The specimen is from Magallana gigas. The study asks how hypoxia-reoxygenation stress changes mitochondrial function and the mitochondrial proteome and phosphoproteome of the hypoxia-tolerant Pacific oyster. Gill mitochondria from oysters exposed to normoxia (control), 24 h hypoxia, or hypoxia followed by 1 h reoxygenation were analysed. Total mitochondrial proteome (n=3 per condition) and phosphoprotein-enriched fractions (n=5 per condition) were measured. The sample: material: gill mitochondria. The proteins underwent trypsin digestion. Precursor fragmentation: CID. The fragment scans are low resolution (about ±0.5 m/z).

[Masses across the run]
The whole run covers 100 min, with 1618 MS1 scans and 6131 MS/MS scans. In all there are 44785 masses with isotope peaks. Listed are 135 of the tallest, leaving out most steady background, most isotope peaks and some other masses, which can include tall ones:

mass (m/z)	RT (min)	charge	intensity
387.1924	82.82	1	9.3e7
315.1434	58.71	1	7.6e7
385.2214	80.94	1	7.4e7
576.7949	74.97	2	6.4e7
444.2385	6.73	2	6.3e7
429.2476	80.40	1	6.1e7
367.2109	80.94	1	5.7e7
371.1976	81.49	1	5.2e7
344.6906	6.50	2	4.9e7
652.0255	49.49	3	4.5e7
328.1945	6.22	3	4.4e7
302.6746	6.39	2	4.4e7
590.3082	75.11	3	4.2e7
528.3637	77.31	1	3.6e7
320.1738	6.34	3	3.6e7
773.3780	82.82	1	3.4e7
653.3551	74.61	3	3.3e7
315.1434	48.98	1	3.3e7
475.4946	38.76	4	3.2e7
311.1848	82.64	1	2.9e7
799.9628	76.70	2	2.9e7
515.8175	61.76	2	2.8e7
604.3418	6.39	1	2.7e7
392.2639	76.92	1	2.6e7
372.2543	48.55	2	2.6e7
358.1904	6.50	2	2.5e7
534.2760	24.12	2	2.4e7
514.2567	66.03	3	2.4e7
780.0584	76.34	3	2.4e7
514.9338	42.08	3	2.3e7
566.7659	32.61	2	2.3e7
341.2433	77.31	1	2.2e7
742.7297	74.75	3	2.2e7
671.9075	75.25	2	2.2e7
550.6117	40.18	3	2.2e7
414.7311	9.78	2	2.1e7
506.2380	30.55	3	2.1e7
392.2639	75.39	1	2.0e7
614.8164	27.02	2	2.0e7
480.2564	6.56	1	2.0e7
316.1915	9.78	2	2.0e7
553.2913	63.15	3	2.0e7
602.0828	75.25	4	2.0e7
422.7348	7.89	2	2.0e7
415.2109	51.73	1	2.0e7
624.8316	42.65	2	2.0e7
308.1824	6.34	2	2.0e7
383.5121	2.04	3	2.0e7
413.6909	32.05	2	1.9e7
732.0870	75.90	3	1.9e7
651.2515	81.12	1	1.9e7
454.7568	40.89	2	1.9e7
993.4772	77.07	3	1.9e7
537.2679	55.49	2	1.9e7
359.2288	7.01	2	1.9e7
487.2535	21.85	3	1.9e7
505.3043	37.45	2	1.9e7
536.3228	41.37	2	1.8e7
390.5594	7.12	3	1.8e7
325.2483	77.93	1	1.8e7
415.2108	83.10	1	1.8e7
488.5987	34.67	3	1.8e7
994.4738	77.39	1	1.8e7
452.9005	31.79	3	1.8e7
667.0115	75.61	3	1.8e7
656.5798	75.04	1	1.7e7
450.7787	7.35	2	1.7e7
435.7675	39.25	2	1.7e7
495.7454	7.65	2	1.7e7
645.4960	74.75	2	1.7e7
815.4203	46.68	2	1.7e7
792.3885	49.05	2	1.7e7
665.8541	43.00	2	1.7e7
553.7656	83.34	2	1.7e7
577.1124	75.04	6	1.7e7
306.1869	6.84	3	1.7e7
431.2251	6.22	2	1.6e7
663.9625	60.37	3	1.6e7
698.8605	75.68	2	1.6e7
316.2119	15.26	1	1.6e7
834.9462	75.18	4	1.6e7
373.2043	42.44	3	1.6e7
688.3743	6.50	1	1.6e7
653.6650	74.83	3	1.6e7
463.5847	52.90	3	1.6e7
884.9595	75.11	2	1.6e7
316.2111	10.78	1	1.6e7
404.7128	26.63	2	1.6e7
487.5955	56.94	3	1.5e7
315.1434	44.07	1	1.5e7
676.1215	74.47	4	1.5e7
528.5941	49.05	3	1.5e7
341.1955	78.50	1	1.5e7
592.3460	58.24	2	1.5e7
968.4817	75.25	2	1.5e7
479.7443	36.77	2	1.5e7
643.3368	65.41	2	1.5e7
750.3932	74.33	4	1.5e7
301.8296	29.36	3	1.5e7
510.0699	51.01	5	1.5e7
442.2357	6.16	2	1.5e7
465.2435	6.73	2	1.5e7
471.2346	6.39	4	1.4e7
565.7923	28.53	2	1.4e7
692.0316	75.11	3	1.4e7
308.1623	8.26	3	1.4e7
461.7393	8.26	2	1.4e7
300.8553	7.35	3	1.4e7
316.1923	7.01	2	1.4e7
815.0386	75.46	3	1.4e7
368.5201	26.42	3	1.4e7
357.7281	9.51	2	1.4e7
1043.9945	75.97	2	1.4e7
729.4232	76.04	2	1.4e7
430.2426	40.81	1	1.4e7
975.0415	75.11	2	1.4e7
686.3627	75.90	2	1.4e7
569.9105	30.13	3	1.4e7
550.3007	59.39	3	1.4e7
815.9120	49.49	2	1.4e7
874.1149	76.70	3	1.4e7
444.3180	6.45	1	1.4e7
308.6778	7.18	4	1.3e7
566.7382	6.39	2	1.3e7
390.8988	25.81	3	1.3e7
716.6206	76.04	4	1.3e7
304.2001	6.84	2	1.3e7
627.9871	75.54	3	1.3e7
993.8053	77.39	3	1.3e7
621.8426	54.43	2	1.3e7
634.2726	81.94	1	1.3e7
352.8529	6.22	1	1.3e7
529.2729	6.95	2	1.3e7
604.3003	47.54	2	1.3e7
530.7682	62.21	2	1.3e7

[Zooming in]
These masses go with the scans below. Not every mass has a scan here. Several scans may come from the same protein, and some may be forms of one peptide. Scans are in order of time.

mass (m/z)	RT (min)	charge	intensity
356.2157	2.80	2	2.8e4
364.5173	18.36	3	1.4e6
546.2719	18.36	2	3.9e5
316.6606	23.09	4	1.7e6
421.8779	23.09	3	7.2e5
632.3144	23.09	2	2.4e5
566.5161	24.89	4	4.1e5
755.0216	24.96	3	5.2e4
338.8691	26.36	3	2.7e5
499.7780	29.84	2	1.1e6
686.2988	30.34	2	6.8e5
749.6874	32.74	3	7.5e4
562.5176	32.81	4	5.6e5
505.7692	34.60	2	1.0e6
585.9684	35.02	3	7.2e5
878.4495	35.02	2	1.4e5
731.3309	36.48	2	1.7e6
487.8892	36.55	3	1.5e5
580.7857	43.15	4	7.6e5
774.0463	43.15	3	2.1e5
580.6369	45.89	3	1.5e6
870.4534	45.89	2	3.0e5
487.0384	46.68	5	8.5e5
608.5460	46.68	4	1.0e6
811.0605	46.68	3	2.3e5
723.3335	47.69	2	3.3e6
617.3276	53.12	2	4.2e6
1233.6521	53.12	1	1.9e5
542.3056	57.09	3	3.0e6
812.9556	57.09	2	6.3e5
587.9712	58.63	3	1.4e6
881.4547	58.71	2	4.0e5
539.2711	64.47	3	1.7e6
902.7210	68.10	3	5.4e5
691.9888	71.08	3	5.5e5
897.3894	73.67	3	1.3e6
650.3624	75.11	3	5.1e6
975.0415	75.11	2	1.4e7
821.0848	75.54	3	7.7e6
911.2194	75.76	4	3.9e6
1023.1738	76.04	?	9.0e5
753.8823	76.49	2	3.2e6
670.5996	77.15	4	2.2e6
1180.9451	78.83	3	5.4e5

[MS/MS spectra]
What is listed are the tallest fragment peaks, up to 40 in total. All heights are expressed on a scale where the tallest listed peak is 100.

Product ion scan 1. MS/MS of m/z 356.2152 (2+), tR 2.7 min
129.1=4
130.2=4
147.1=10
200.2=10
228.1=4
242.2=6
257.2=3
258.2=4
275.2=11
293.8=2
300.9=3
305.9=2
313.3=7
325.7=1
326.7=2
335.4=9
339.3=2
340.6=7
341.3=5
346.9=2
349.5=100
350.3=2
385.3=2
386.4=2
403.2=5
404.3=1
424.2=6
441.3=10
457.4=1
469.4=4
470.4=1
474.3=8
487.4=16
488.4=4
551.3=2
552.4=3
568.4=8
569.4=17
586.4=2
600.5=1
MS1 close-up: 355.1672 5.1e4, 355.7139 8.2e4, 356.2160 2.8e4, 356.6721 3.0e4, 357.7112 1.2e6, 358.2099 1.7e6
Putative peptide: no reliable match

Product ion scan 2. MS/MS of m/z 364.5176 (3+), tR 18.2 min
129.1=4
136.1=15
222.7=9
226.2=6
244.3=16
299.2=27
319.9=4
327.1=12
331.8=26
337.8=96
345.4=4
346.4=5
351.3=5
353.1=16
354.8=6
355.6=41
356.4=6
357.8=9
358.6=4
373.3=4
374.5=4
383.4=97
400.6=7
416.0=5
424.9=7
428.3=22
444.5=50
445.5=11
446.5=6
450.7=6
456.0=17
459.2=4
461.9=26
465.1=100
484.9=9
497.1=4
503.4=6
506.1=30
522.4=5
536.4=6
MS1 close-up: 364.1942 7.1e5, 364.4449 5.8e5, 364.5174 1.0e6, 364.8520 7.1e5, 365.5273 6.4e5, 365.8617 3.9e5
Putative peptide: YYTKYEPK - 99%
Ions assigned: 136.1 imm(Y); 244.3 y2; 299.2 a2; 327.1 b2; 373.3 y3; 383.4 y6^2; 424.9 b6^2; 428.3 b3; 456.0 y7-18^2; 465.1 y7^2; 536.4 y4

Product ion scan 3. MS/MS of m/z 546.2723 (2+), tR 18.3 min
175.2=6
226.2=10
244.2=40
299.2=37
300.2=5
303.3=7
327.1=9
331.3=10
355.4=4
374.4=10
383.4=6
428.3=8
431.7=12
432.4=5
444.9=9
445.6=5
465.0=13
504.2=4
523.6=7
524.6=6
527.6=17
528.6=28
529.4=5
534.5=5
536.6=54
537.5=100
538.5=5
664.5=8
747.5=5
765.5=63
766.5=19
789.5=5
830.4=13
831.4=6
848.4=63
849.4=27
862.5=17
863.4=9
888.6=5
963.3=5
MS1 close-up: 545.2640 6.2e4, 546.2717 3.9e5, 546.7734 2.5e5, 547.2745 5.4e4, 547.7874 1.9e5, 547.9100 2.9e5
The same neutral mass as scan 2, in a different charge state and at about the same time. The peaks in common include that scan's b2, b3, y2, y6^2 and y7^2.
Putative peptide: YYTKYEPK - 98%
Ions assigned: 226.2 y2-18; 244.2 y2; 299.2 a2; 327.1 b2; 355.4 y3-18; 374.4 y6-18^2; 383.4 y6^2; 428.3 b3; 465.0 y7^2; 537.5 prec-18^2; 664.5 y5; 747.5 y6-18; 765.5 y6; 766.5 y6+i; 830.4 b6-18; 848.4 b6; 849.4 b6+i

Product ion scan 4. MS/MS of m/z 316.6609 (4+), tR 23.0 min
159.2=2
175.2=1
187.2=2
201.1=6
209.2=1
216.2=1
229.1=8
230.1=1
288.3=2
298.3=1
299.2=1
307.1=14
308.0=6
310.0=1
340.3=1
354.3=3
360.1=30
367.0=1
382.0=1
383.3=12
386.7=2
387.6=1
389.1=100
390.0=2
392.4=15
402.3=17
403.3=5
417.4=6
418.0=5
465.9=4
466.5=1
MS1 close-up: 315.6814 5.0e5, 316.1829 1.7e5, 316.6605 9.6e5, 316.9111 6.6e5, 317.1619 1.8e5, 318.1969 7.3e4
Putative peptide: VSFNHFDKNR - 99%
Ions assigned: 187.2 b2; 360.1 y8^3; 389.1 y9^3; 417.4 y3; 465.9 y7^2

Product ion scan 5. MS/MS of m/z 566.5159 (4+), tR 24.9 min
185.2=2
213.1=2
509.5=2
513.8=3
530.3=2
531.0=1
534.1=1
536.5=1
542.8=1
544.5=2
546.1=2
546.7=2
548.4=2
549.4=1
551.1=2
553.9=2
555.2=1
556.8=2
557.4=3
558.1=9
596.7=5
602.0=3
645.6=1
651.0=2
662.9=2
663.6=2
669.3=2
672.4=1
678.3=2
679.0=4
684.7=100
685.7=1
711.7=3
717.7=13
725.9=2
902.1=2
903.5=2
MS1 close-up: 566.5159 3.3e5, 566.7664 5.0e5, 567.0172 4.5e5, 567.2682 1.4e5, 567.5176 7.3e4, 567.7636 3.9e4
Putative peptide: IVTM[+15.9949]PVKGTEYHDGM[+15.9949]NPEGR - 90%
Ions assigned: 558.1 b5; 684.7 y18^3; 717.7 y19^3

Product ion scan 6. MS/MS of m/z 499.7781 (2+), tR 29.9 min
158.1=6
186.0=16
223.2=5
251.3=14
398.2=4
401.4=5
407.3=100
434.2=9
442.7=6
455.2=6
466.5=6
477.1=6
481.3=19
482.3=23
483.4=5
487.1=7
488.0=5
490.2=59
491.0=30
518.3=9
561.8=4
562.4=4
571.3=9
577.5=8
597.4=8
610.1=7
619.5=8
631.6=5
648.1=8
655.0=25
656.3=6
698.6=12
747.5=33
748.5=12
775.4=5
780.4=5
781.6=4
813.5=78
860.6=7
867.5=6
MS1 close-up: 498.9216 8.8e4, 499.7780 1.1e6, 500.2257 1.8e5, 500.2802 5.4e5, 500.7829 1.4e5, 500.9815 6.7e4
Putative peptide: NAPVVKEEL - 95%
Ions assigned: 158.1 a2; 186.0 b2; 407.3 y7^2; 481.3 b5; 518.3 y4; 813.5 y7

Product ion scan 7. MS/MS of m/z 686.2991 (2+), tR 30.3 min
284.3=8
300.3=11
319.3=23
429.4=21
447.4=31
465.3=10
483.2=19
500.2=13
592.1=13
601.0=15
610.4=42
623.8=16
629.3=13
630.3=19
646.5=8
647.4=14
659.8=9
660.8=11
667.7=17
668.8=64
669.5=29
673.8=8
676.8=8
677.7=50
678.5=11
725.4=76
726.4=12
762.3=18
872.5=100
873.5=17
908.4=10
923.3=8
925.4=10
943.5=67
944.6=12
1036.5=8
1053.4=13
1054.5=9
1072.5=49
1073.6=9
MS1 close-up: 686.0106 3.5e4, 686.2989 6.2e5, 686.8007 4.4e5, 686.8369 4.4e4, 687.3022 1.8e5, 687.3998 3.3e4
Putative peptide: NGQEAFDYQSGR - 99%
Ions assigned: 300.3 b3; 319.3 y3; 429.4 b4 or y4-18; 447.4 y4; 483.2 b5-17; 500.2 b5; 592.1 y10-18^2; 601.0 y10^2; 610.4 y5; 629.3 b6-18 or y11^2; 630.3 b6-17; 647.4 b6; 677.7 prec-18^2; 725.4 y6; 726.4 y6+i; 762.3 b7; 872.5 y7; 873.5 y7+i; 908.4 b8-17; 925.4 b8; 943.5 y8; 944.6 y8+i; 1036.5 b9-17; 1053.4 b9; 1072.5 y9; 1073.6 y9+i

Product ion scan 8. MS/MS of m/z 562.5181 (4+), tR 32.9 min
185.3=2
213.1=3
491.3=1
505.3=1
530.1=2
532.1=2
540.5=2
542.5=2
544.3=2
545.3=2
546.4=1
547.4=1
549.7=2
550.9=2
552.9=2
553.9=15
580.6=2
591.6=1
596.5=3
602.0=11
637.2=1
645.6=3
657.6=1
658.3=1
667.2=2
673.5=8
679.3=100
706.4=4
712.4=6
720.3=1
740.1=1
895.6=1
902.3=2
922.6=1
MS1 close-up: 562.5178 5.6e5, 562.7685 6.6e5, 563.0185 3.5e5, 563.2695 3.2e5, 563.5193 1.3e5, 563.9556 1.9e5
Putative peptide: IVTMPVKGTEYHDGM[+15.9949]NPEGR - 85%; IVTM[+15.9949]PVKGTEYHDGMNPEGR - 10%
These differ only in where the modification sits.
Ions assigned, taking the likeliest candidate: 213.1 b2; 596.5 y10^2; 602.0 y16^3 or b11-17^2; 645.6 y17^3; 679.3 b12^2 or y18^3; 712.4 y19^3

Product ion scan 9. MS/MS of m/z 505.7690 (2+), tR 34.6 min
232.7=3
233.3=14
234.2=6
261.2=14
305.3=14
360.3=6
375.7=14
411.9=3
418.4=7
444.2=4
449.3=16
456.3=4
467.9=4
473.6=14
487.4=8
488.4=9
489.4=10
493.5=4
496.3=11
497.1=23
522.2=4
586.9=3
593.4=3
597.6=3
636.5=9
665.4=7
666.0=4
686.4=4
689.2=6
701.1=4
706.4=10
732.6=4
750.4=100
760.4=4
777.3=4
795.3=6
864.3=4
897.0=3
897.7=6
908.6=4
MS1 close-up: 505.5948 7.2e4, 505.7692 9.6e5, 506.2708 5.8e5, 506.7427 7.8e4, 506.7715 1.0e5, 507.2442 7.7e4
Putative peptide: LFNM[+15.9949]ALASK - 99%
Ions assigned: 233.3 a2; 234.2 y2; 261.2 b2; 305.3 y3; 375.7 y7^2; 418.4 y4; 449.3 y8^2; 489.4 y5; 497.1 prec-18^2; 593.4 b5; 636.5 y6; 706.4 b6; 750.4 y7; 760.4 b7-17; 897.7 y8

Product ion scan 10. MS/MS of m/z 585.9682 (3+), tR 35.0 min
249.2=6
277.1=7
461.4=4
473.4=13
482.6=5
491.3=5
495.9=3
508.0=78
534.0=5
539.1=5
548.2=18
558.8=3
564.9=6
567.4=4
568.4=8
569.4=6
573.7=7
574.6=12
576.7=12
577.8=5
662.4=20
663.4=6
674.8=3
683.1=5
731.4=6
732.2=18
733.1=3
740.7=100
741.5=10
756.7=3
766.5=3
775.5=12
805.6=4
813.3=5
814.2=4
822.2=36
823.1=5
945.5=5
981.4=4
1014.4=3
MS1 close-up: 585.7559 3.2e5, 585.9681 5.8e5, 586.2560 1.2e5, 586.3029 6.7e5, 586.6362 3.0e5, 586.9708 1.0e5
Putative peptide: IYDKVM[+15.9949]SQINSGSGIK - 99%
Ions assigned: 249.2 a2; 277.1 b2; 461.4 y5; 491.3 b8^2; 495.9 y10^2; 548.2 y6 or b9^2; 662.4 y7; 663.4 y7+i; 683.1 y13^2; 740.7 y14^2; 766.5 b6; 775.5 y8; 805.6 b15^2; 822.2 y15^2; 981.4 b8

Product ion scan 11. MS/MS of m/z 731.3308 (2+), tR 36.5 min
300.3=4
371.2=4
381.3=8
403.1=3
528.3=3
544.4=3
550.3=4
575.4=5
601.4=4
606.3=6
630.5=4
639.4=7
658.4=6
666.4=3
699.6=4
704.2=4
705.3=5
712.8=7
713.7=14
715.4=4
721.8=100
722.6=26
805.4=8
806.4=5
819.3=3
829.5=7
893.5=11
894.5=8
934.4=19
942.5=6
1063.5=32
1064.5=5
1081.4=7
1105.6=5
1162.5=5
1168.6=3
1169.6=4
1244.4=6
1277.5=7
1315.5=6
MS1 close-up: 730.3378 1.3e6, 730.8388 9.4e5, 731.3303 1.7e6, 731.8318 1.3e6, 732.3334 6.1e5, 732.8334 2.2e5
Putative peptide: LADVEEM[+15.9949]NYYAK - 99%
Ions assigned: 300.3 b3; 371.2 a4; 528.3 b5; 658.4 y5; 805.4 y6; 806.4 y6+i; 934.4 y7; 1063.5 y8; 1081.4 b9; 1162.5 y9; 1244.4 b10; 1277.5 y10; 1315.5 b11

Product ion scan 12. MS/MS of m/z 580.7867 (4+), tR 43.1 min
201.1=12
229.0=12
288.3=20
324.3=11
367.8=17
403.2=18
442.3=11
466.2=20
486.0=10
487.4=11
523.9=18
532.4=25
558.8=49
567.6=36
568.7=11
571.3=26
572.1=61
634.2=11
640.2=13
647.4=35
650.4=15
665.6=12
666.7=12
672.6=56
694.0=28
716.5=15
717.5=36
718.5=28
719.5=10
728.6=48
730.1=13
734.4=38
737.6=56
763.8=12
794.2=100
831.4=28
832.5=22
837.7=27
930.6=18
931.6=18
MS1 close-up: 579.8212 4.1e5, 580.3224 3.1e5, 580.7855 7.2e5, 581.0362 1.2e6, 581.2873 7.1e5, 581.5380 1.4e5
Putative peptide: KALGSEEEEGRISSLSDEDLR - 99%
Ions assigned: 288.3 y2; 324.3 y5^2; 367.8 y6^2; 403.2 y3; 532.4 y4; 558.8 b16^3 or y10-18^2; 567.6 y10^2; 640.2 b18^3; 647.4 y5; 650.4 b12^2; 665.6 y12-18^2; 694.0 b13^2; 716.5 y6-18 or b20^3; 728.6 b14-18^2; 730.1 y13-18^2; 734.4 y6; 737.6 b14^2; 794.2 b15^2; 837.7 b16^2

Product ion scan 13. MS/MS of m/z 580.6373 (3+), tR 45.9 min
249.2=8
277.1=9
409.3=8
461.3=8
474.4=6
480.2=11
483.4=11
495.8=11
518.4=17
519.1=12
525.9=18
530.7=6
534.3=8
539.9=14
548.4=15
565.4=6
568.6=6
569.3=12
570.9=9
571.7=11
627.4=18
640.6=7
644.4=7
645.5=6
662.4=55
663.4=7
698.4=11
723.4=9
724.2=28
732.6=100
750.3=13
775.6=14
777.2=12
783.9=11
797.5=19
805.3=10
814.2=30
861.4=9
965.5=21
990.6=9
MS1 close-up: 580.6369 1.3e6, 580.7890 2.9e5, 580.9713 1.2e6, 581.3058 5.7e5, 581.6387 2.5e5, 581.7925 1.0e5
Compared with scan 10, this peptide measures about 15.99 Da lighter. Recurring here: that scan's b2, y5, y7, y8 and y10^2. Shifted by that mass, divided by the ion's charge: scan 10's b6 to 750.3, b8 to 965.5, b8^2 to 483.4, b15^2 to 797.5, y14^2 to 732.6.
Putative peptide: IYDKVMSQINSGSGIK - 99%
Ions assigned: 249.2 a2; 277.1 b2; 461.3 y5; 474.4 b8-18^2; 483.4 b8^2; 495.8 y10^2; 530.7 b9-18^2; 539.9 b9^2; 548.4 y6; 640.6 b11^2; 644.4 y7-18; 662.4 y7; 663.4 y7+i; 723.4 y14-18^2; 732.6 y14^2; 750.3 b6; 775.6 y8; 797.5 b15^2; 814.2 y15^2; 965.5 b8; 990.6 y10

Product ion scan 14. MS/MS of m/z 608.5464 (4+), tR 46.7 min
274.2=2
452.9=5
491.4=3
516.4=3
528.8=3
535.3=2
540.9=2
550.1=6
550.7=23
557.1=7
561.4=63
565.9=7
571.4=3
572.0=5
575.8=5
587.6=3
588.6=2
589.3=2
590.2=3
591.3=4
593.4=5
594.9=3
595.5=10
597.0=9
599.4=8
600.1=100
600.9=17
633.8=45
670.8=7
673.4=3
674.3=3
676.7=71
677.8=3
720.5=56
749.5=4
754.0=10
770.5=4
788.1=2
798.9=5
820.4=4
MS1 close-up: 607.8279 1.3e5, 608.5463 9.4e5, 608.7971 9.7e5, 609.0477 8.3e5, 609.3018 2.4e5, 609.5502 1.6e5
Putative peptide: DGTMEVSQIDHSAVGHYISTKR - 85%
Ions assigned: 274.2 b3; 491.4 y4; 633.8 y17^3; 676.7 b19^3 or y18^3; 720.5 b7 or y19^3; 749.5 y6-18; 754.0 y20^3

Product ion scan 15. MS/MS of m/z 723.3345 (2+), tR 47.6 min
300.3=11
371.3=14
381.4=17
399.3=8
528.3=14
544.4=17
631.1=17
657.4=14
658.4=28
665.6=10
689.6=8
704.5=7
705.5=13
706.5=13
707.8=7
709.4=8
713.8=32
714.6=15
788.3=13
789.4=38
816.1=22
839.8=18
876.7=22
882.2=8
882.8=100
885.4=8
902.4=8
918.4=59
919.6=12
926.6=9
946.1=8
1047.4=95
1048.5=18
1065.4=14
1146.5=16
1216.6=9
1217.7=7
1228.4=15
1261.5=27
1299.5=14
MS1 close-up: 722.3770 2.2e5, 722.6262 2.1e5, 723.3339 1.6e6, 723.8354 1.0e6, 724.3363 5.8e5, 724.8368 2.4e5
Relative to scan 11, the neutral mass is about 15.99 Da lighter. Recurring here: that scan's b3, b5 and y5. Shifted by that mass: scan 11's b9 to 1065.4, b10 to 1228.4, b11 to 1299.5, y6 to 789.4, y7 to 918.4.
Putative peptide: LADVEEMNYYAK - 99%
Ions assigned: 300.3 b3; 371.3 a4; 381.4 y3 or b4-18; 399.3 b4; 528.3 b5; 544.4 y4; 631.1 y10^2; 657.4 b6; 658.4 y5; 788.3 b7; 789.4 y6; 885.4 b8-17; 902.4 b8; 918.4 y7; 919.6 y7+i; 1047.4 y8; 1065.4 b9; 1146.5 y9; 1228.4 b10; 1261.5 y10; 1299.5 b11

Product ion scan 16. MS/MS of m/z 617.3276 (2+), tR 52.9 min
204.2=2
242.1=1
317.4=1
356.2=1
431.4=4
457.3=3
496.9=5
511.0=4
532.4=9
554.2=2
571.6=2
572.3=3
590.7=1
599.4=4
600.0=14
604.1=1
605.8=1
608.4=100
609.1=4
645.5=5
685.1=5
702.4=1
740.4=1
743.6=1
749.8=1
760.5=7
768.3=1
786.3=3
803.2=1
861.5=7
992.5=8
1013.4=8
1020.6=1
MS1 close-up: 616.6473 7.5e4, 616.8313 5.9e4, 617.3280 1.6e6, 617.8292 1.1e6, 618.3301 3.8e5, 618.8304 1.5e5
Putative peptide: QIMTDLTNIGK - 99%
Ions assigned: 204.2 y2; 431.4 y4; 457.3 b4-17; 496.9 y9^2; 532.4 y5; 572.3 b5-17; 608.4 prec-18^2; 645.5 y6; 702.4 b6; 760.5 y7; 786.3 b7-17; 861.5 y8; 992.5 y9; 1013.4 b9-17

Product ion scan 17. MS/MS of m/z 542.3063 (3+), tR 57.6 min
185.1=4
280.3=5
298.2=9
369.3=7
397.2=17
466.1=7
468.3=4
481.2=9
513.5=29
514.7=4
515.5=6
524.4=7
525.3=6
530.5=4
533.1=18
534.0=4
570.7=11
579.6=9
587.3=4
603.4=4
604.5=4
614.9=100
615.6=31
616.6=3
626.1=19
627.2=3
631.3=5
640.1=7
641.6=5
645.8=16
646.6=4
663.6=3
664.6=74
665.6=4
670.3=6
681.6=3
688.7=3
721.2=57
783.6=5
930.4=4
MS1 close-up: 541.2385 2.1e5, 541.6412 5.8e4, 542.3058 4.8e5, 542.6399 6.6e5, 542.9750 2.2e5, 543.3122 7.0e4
Putative peptide: SPLVAQVFIHGESLK - 99%
Ions assigned: 185.1 b2; 298.2 b3; 369.3 a4; 397.2 b4; 468.3 b5; 481.2 y13^3; 513.5 y14^3; 570.7 y10-18^2 or y10-17^2; 579.6 y10^2; 614.9 y11^2; 664.6 y12^2; 670.3 y6; 721.2 y13^2; 930.4 y8

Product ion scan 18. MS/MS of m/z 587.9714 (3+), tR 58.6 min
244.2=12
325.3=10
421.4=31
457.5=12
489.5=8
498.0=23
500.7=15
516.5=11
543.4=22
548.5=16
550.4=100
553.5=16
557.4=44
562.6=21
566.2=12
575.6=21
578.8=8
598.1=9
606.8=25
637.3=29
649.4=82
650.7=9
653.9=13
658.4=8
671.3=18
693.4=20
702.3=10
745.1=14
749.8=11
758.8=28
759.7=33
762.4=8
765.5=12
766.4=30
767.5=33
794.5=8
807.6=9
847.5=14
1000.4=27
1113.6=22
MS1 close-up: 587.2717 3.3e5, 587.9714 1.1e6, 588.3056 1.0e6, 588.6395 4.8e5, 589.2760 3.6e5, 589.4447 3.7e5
Putative peptide: LDNIKDEGDIVEFVR - 99%
Ions assigned: 421.4 y3; 500.7 b9^2; 548.5 b10-18^2; 550.4 y4; 557.4 b10^2; 598.1 b11-18^2; 606.8 b11^2; 649.4 y5; 653.9 y11^2; 671.3 b12^2; 745.1 b13^2; 762.4 y6; 767.5 y13^2; 794.5 b14^2; 1000.4 b9; 1113.6 b10

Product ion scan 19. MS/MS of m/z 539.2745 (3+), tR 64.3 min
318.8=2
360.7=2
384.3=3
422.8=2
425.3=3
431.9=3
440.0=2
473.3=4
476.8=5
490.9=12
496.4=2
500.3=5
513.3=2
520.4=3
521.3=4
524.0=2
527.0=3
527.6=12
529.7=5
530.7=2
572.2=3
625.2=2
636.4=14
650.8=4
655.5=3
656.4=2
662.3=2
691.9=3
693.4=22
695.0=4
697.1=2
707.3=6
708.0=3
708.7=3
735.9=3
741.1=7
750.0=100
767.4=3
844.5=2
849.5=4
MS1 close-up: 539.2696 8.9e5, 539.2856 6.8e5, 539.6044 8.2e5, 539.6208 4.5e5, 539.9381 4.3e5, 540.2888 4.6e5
Putative peptide: FKSEIDEMYKNLV - 99%
Ions assigned: 360.7 b6^2; 384.3 y6^2; 425.3 b7^2; 473.3 y4; 490.9 b8^2; 636.4 y5; 693.4 b11^2; 750.0 b12^2; 767.4 y6; 849.5 b7

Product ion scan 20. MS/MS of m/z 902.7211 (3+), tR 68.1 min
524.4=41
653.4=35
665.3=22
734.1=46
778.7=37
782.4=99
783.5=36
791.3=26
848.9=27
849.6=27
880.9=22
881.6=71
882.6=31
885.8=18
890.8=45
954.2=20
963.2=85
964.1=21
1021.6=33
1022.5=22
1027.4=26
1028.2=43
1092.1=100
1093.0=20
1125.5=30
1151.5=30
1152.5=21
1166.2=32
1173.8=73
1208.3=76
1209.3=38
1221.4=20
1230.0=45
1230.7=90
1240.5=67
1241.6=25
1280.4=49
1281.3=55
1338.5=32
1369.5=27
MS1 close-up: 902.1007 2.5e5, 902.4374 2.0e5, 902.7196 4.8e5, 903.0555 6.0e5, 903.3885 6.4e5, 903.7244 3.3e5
Putative peptide: KYPM[+15.9949]EPMEEWEDDEVEEYITK - 90%; KYPMEPM[+15.9949]EEWEDDEVEEYITK - 10%
These differ only in where the modification sits.
Ions assigned, taking the likeliest candidate: 524.4 y4; 653.4 y5; 665.3 b5; 734.1 b11^2; 778.7 y12^2; 782.4 y6; 783.5 y6+i; 791.3 b12^2; 848.9 b13^2; 881.6 y7; 882.6 y7+i; 954.2 b15-18^2 or b15-17^2; 963.2 b15^2; 1021.6 y16^2; 1027.4 b16^2; 1092.1 b17^2; 1125.5 y9; 1151.5 b9; 1152.5 b9+i; 1173.8 b18^2; 1208.3 y19^2; 1221.4 b19-18^2 or b19-17^2; 1230.0 b19^2; 1240.5 y10; 1241.6 y10+i; 1369.5 y11

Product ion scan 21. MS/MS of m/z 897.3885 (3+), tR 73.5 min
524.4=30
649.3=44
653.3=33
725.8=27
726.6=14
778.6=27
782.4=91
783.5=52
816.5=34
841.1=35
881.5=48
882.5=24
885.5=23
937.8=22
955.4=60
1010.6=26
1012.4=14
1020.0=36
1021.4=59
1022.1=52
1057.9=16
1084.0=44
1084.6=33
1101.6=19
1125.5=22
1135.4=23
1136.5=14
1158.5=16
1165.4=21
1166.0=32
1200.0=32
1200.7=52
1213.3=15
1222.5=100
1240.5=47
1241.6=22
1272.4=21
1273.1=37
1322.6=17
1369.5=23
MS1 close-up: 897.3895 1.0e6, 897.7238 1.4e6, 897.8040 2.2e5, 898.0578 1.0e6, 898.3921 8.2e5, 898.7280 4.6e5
Relative to scan 20, this peptide measures about 16.00 Da lighter. Shared peaks include that scan's y5, y6, y7, y9, y10, y11, y12^2 and y16^2. Shifted by that mass, divided by the ion's charge: that scan's b5 to 649.3, b9 to 1135.4, b11^2 to 725.8, b13^2 to 841.1, b15^2 to 955.4.
Putative peptide: KYPMEPMEEWEDDEVEEYITK - 99%
Ions assigned: 524.4 y4; 649.3 b5; 653.3 y5; 725.8 b11^2; 778.6 y12^2; 782.4 y6; 841.1 b13^2; 881.5 y7; 882.5 y7+i; 955.4 b15^2; 1010.6 y8 or b16-18^2; 1012.4 y16-18^2; 1021.4 y16^2; 1084.0 b17^2; 1125.5 y9; 1135.4 b9; 1136.5 b9+i; 1165.4 b18^2; 1200.0 y19^2; 1213.3 b19-18^2; 1222.5 b19^2; 1240.5 y10; 1241.6 y10+i; 1272.4 b20^2 or y20-18^2; 1369.5 y11

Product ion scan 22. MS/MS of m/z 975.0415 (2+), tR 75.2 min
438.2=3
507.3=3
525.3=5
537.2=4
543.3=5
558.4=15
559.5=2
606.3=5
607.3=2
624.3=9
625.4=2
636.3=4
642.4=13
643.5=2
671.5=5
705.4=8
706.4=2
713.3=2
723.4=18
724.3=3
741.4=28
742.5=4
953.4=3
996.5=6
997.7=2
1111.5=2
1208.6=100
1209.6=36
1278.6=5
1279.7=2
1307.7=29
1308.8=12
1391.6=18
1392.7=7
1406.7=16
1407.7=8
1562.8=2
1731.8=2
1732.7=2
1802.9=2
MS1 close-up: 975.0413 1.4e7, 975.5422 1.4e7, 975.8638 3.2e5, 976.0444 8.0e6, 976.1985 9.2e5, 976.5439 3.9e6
Putative peptide: SSLVGVVVPDPEVLPGWAK - 99%
Ions assigned: 525.3 b6-18; 543.3 b6; 558.4 y5; 559.5 y5+i; 624.3 b7-18; 625.4 b7-18+i; 642.4 b7; 643.5 b7+i; 671.5 y6; 713.3 a8; 723.4 b8-18; 724.3 b8-18+i; 741.4 b8; 742.5 b8+i; 953.4 b10; 996.5 y9; 997.7 y9+i; 1208.6 y11; 1209.6 y11+i; 1278.6 b13; 1279.7 b13+i; 1307.7 y12; 1308.8 y12+i; 1391.6 b14; 1392.7 b14+i; 1406.7 y13; 1407.7 y13+i; 1562.8 y15; 1731.8 b17; 1732.7 b17+i; 1802.9 b18

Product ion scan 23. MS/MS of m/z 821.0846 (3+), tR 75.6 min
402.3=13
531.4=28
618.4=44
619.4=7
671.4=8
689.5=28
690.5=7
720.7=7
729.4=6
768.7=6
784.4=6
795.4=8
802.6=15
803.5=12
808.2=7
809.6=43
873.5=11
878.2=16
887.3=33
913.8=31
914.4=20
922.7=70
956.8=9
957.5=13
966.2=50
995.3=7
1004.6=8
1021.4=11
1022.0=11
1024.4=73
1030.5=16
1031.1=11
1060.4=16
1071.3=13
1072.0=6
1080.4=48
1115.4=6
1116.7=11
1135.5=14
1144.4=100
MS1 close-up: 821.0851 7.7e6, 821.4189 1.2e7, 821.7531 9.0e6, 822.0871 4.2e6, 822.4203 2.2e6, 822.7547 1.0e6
Putative peptide: QTLPEADKEFNAIMALASEVQR - 99%
Ions assigned: 402.3 y3; 531.4 y4; 618.4 y5; 619.4 y5+i; 671.4 y6-18; 689.5 y6; 690.5 y6+i; 729.4 b13^2; 784.4 y7-18; 795.4 b14^2; 802.6 y7; 873.5 y8; 878.2 b16-18^2; 887.3 b16^2; 913.8 b17-18^2; 922.7 b17^2; 966.2 b18^2; 1004.6 y9; 1030.5 b19^2; 1060.4 y19^2; 1071.3 b20-18^2; 1080.4 b20^2; 1116.7 y20^2; 1144.4 b21^2

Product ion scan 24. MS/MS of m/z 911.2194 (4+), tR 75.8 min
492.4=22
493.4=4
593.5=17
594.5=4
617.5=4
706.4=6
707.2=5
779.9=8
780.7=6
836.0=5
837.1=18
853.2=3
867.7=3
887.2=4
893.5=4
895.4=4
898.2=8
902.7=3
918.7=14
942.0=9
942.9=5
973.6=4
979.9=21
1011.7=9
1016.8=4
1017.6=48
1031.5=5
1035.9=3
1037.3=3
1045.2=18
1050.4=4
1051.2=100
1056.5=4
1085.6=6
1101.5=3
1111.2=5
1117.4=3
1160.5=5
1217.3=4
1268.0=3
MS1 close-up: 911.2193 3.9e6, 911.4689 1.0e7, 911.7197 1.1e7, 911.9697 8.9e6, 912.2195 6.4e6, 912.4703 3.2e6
Putative peptide: TGGLHSFEQVKDIFLYPEQFSVENGLLTPTFK - 90%
Ions assigned: 492.4 y4; 493.4 y4+i; 593.5 y5; 594.5 y5+i; 706.4 y6; 837.1 b15^2; 918.7 b16^2; 942.0 b25^3; 979.9 b26^3; 1017.6 b27^3; 1031.5 b18^2; 1045.2 b28-18^3 or b28-17^3; 1051.2 b28^3; 1056.5 b10

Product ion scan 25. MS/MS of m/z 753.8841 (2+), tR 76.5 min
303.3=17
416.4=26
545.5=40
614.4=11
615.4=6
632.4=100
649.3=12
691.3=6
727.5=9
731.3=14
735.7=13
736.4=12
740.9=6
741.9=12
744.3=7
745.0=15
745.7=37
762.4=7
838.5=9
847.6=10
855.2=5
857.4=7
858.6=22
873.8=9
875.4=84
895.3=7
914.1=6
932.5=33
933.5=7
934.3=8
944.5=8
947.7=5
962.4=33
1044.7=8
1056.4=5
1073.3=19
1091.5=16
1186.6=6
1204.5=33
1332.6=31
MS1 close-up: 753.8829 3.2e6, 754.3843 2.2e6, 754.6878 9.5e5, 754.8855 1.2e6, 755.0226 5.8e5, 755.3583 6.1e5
Putative peptide: GFEEWLLSELQR - 99%
Ions assigned: 303.3 y2; 416.4 y3; 545.5 y4; 614.4 y5-18; 632.4 y5; 649.3 b5; 727.5 y6-18; 744.3 b6-18; 745.0 prec-18^2; 762.4 b6; 857.4 b7-18; 858.6 y7; 875.4 b7; 944.5 b8-18; 962.4 b8; 1044.7 y8; 1073.3 b9-18; 1091.5 b9; 1186.6 b10-18; 1204.5 b10; 1332.6 b11

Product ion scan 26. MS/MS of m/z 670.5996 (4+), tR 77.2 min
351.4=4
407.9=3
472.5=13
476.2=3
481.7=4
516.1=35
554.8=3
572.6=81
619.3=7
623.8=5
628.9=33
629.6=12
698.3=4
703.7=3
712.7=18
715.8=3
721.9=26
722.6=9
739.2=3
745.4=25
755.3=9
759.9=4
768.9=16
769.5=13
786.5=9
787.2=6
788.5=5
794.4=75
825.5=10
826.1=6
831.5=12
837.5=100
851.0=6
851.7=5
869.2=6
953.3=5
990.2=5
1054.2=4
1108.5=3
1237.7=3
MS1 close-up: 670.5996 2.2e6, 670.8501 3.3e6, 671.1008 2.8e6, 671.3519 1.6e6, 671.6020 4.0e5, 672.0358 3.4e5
Putative peptide: GLEFAEKGFEEWLLSELQRLER - 99%
Ions assigned: 351.4 y5^2; 472.5 y7^2; 516.1 y8^2; 554.8 b10^2; 572.6 y9^2; 628.9 y10^2; 712.7 b12^2; 721.9 y11^2; 745.4 y18^3; 755.3 b19^3; 759.9 b13-18^2; 768.9 b13^2; 786.5 y12^2; 794.4 y19^3; 825.5 b14^2; 837.5 y20^3; 851.0 y13^2; 953.3 y15^2; 990.2 b17^2; 1054.2 b18^2; 1108.5 b10; 1237.7 b11

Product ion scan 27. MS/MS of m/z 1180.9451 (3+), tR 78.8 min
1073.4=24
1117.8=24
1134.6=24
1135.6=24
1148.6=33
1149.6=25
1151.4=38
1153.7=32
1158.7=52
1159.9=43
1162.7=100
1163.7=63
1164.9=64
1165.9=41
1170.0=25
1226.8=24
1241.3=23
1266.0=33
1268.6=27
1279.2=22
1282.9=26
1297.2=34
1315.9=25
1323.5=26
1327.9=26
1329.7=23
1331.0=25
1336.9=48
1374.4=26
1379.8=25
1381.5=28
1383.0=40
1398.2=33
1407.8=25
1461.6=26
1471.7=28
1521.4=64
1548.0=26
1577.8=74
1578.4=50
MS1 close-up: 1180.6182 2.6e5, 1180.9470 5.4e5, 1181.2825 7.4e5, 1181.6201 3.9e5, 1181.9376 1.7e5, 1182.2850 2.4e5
Putative peptide: unidentified

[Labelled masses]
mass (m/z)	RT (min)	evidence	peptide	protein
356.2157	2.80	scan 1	not assigned	-
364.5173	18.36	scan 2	YYTKYEPK	Protein disulfide-isomerase (K1QCC9)
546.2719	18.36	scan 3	YYTKYEPK	Protein disulfide-isomerase (K1QCC9)
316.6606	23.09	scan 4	VSFNHFDKNR	Alpha-actinin, sarcomeric (K1RH58)
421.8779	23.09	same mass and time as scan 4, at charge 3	VSFNHFDKNR	Alpha-actinin, sarcomeric (K1RH58)
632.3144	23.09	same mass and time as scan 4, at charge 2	VSFNHFDKNR	Alpha-actinin, sarcomeric (K1RH58)
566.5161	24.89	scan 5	IVTM[+15.9949]PVKGTEYHDGM[+15.9949]NPEGR	Transglutaminase-like domain-containing protein (A0A8W8K4D7)
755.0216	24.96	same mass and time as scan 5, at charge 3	IVTM[+15.9949]PVKGTEYHDGM[+15.9949]NPEGR	Transglutaminase-like domain-containing protein (A0A8W8K4D7)
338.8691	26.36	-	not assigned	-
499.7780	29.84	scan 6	NAPVVKEEL	Thioredoxin domain-containing protein (A0A8W8NDY3)
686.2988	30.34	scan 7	NGQEAFDYQSGR	Thioredoxin domain-containing protein (A0A8W8NDY3)
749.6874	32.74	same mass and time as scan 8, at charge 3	IVTMPVKGTEYHDGM[+15.9949]NPEGR (site uncertain)	Transglutaminase-like domain-containing protein (A0A8W8K4D7)
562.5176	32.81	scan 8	IVTMPVKGTEYHDGM[+15.9949]NPEGR (site uncertain)	Transglutaminase-like domain-containing protein (A0A8W8K4D7)
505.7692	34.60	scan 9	LFNM[+15.9949]ALASK	Long-chain-fatty-acid--CoA ligase (K1PUL2)
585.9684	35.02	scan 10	IYDKVM[+15.9949]SQINSGSGIK	Long-chain-fatty-acid--CoA ligase (K1PUL2)
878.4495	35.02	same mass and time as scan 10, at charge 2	IYDKVM[+15.9949]SQINSGSGIK	Long-chain-fatty-acid--CoA ligase (K1PUL2)
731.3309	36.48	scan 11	LADVEEM[+15.9949]NYYAK	Long-chain-fatty-acid--CoA ligase (K1PUL2)
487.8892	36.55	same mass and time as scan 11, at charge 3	LADVEEM[+15.9949]NYYAK	Long-chain-fatty-acid--CoA ligase (K1PUL2)
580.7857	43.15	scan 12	KALGSEEEEGRISSLSDEDLR	Transglutaminase-like domain-containing protein (A0A8W8K4D7)
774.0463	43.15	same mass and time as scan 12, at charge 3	KALGSEEEEGRISSLSDEDLR	Transglutaminase-like domain-containing protein (A0A8W8K4D7)
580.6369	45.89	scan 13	IYDKVMSQINSGSGIK	Long-chain-fatty-acid--CoA ligase (K1PUL2)
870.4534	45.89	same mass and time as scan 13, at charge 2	IYDKVMSQINSGSGIK	Long-chain-fatty-acid--CoA ligase (K1PUL2)
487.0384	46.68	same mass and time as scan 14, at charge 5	DGTMEVSQIDHSAVGHYISTKR	Transglutaminase-like domain-containing protein (A0A8W8K4D7)
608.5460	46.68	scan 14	DGTMEVSQIDHSAVGHYISTKR	Transglutaminase-like domain-containing protein (A0A8W8K4D7)
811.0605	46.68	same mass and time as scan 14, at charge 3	DGTMEVSQIDHSAVGHYISTKR	Transglutaminase-like domain-containing protein (A0A8W8K4D7)
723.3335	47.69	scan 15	LADVEEMNYYAK	Long-chain-fatty-acid--CoA ligase (K1PUL2)
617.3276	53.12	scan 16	QIMTDLTNIGK	Long-chain-fatty-acid--CoA ligase (K1PUL2)
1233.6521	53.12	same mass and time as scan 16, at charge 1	QIMTDLTNIGK	Long-chain-fatty-acid--CoA ligase (K1PUL2)
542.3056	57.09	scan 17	SPLVAQVFIHGESLK	Long-chain-fatty-acid--CoA ligase (K1PUL2)
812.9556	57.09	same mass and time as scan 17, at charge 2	SPLVAQVFIHGESLK	Long-chain-fatty-acid--CoA ligase (K1PUL2)
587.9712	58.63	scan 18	LDNIKDEGDIVEFVR	Protein disulfide-isomerase (K1QCC9)
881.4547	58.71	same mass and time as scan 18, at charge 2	LDNIKDEGDIVEFVR	Protein disulfide-isomerase (K1QCC9)
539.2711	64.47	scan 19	FKSEIDEMYKNLV	a variant or close relative of Long-chain-fatty-acid--CoA ligase (K1PUL2)
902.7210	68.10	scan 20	KYPM[+15.9949]EPMEEWEDDEVEEYITK (site uncertain)	Protein disulfide-isomerase (K1QCC9)
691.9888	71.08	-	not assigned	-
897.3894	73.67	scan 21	KYPMEPMEEWEDDEVEEYITK	Protein disulfide-isomerase (K1QCC9)
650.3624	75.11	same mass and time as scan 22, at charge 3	SSLVGVVVPDPEVLPGWAK	Long-chain-fatty-acid--CoA ligase (K1PUL2)
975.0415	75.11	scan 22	SSLVGVVVPDPEVLPGWAK	Long-chain-fatty-acid--CoA ligase (K1PUL2)
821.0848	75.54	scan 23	QTLPEADKEFNAIMALASEVQR	Alpha-actinin, sarcomeric (K1RH58)
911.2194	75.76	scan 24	TGGLHSFEQVKDIFLYPEQFSVENGLLTPTFK	Long-chain-fatty-acid--CoA ligase (K1PUL2)
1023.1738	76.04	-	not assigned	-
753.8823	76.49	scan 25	GFEEWLLSELQR	Alpha-actinin, sarcomeric (K1RH58)
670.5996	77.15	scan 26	GLEFAEKGFEEWLLSELQRLER	Alpha-actinin, sarcomeric (K1RH58)
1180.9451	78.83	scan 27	not assigned	-

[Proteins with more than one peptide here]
- Scans 2, 3, 18, 20 and 21: 3 peptides of Protein disulfide-isomerase (CGI_10019057, K1QCC9, Magallana gigas). These scans cover residues 341-348, 354-368 and 463-483 of its 622 residues.
- Scans 4, 23, 25 and 26: 4 peptides of Alpha-actinin, sarcomeric (CGI_10003110, K1RH58, Magallana gigas). These scans cover residues 359-380, 545-566 and 741-750 of its 880 residues.
- Scans 5, 8, 12 and 14: 3 peptides of Transglutaminase-like domain-containing protein (A0A8W8K4D7, Magallana gigas). These scans cover residues 38-58, 478-499 and 615-634 of its 771 residues.
- Scans 6 and 7: 2 peptides of Thioredoxin domain-containing protein (A0A8W8NDY3, Magallana gigas). These scans cover residues 601-612 and 747-755 of its 755 residues.
- Scans 9, 10, 11, 13, 15, 16, 17, 19, 22 and 24: 8 peptides of Long-chain-fatty-acid--CoA ligase (CGI_10007209, K1PUL2, Magallana gigas) or of its close relatives.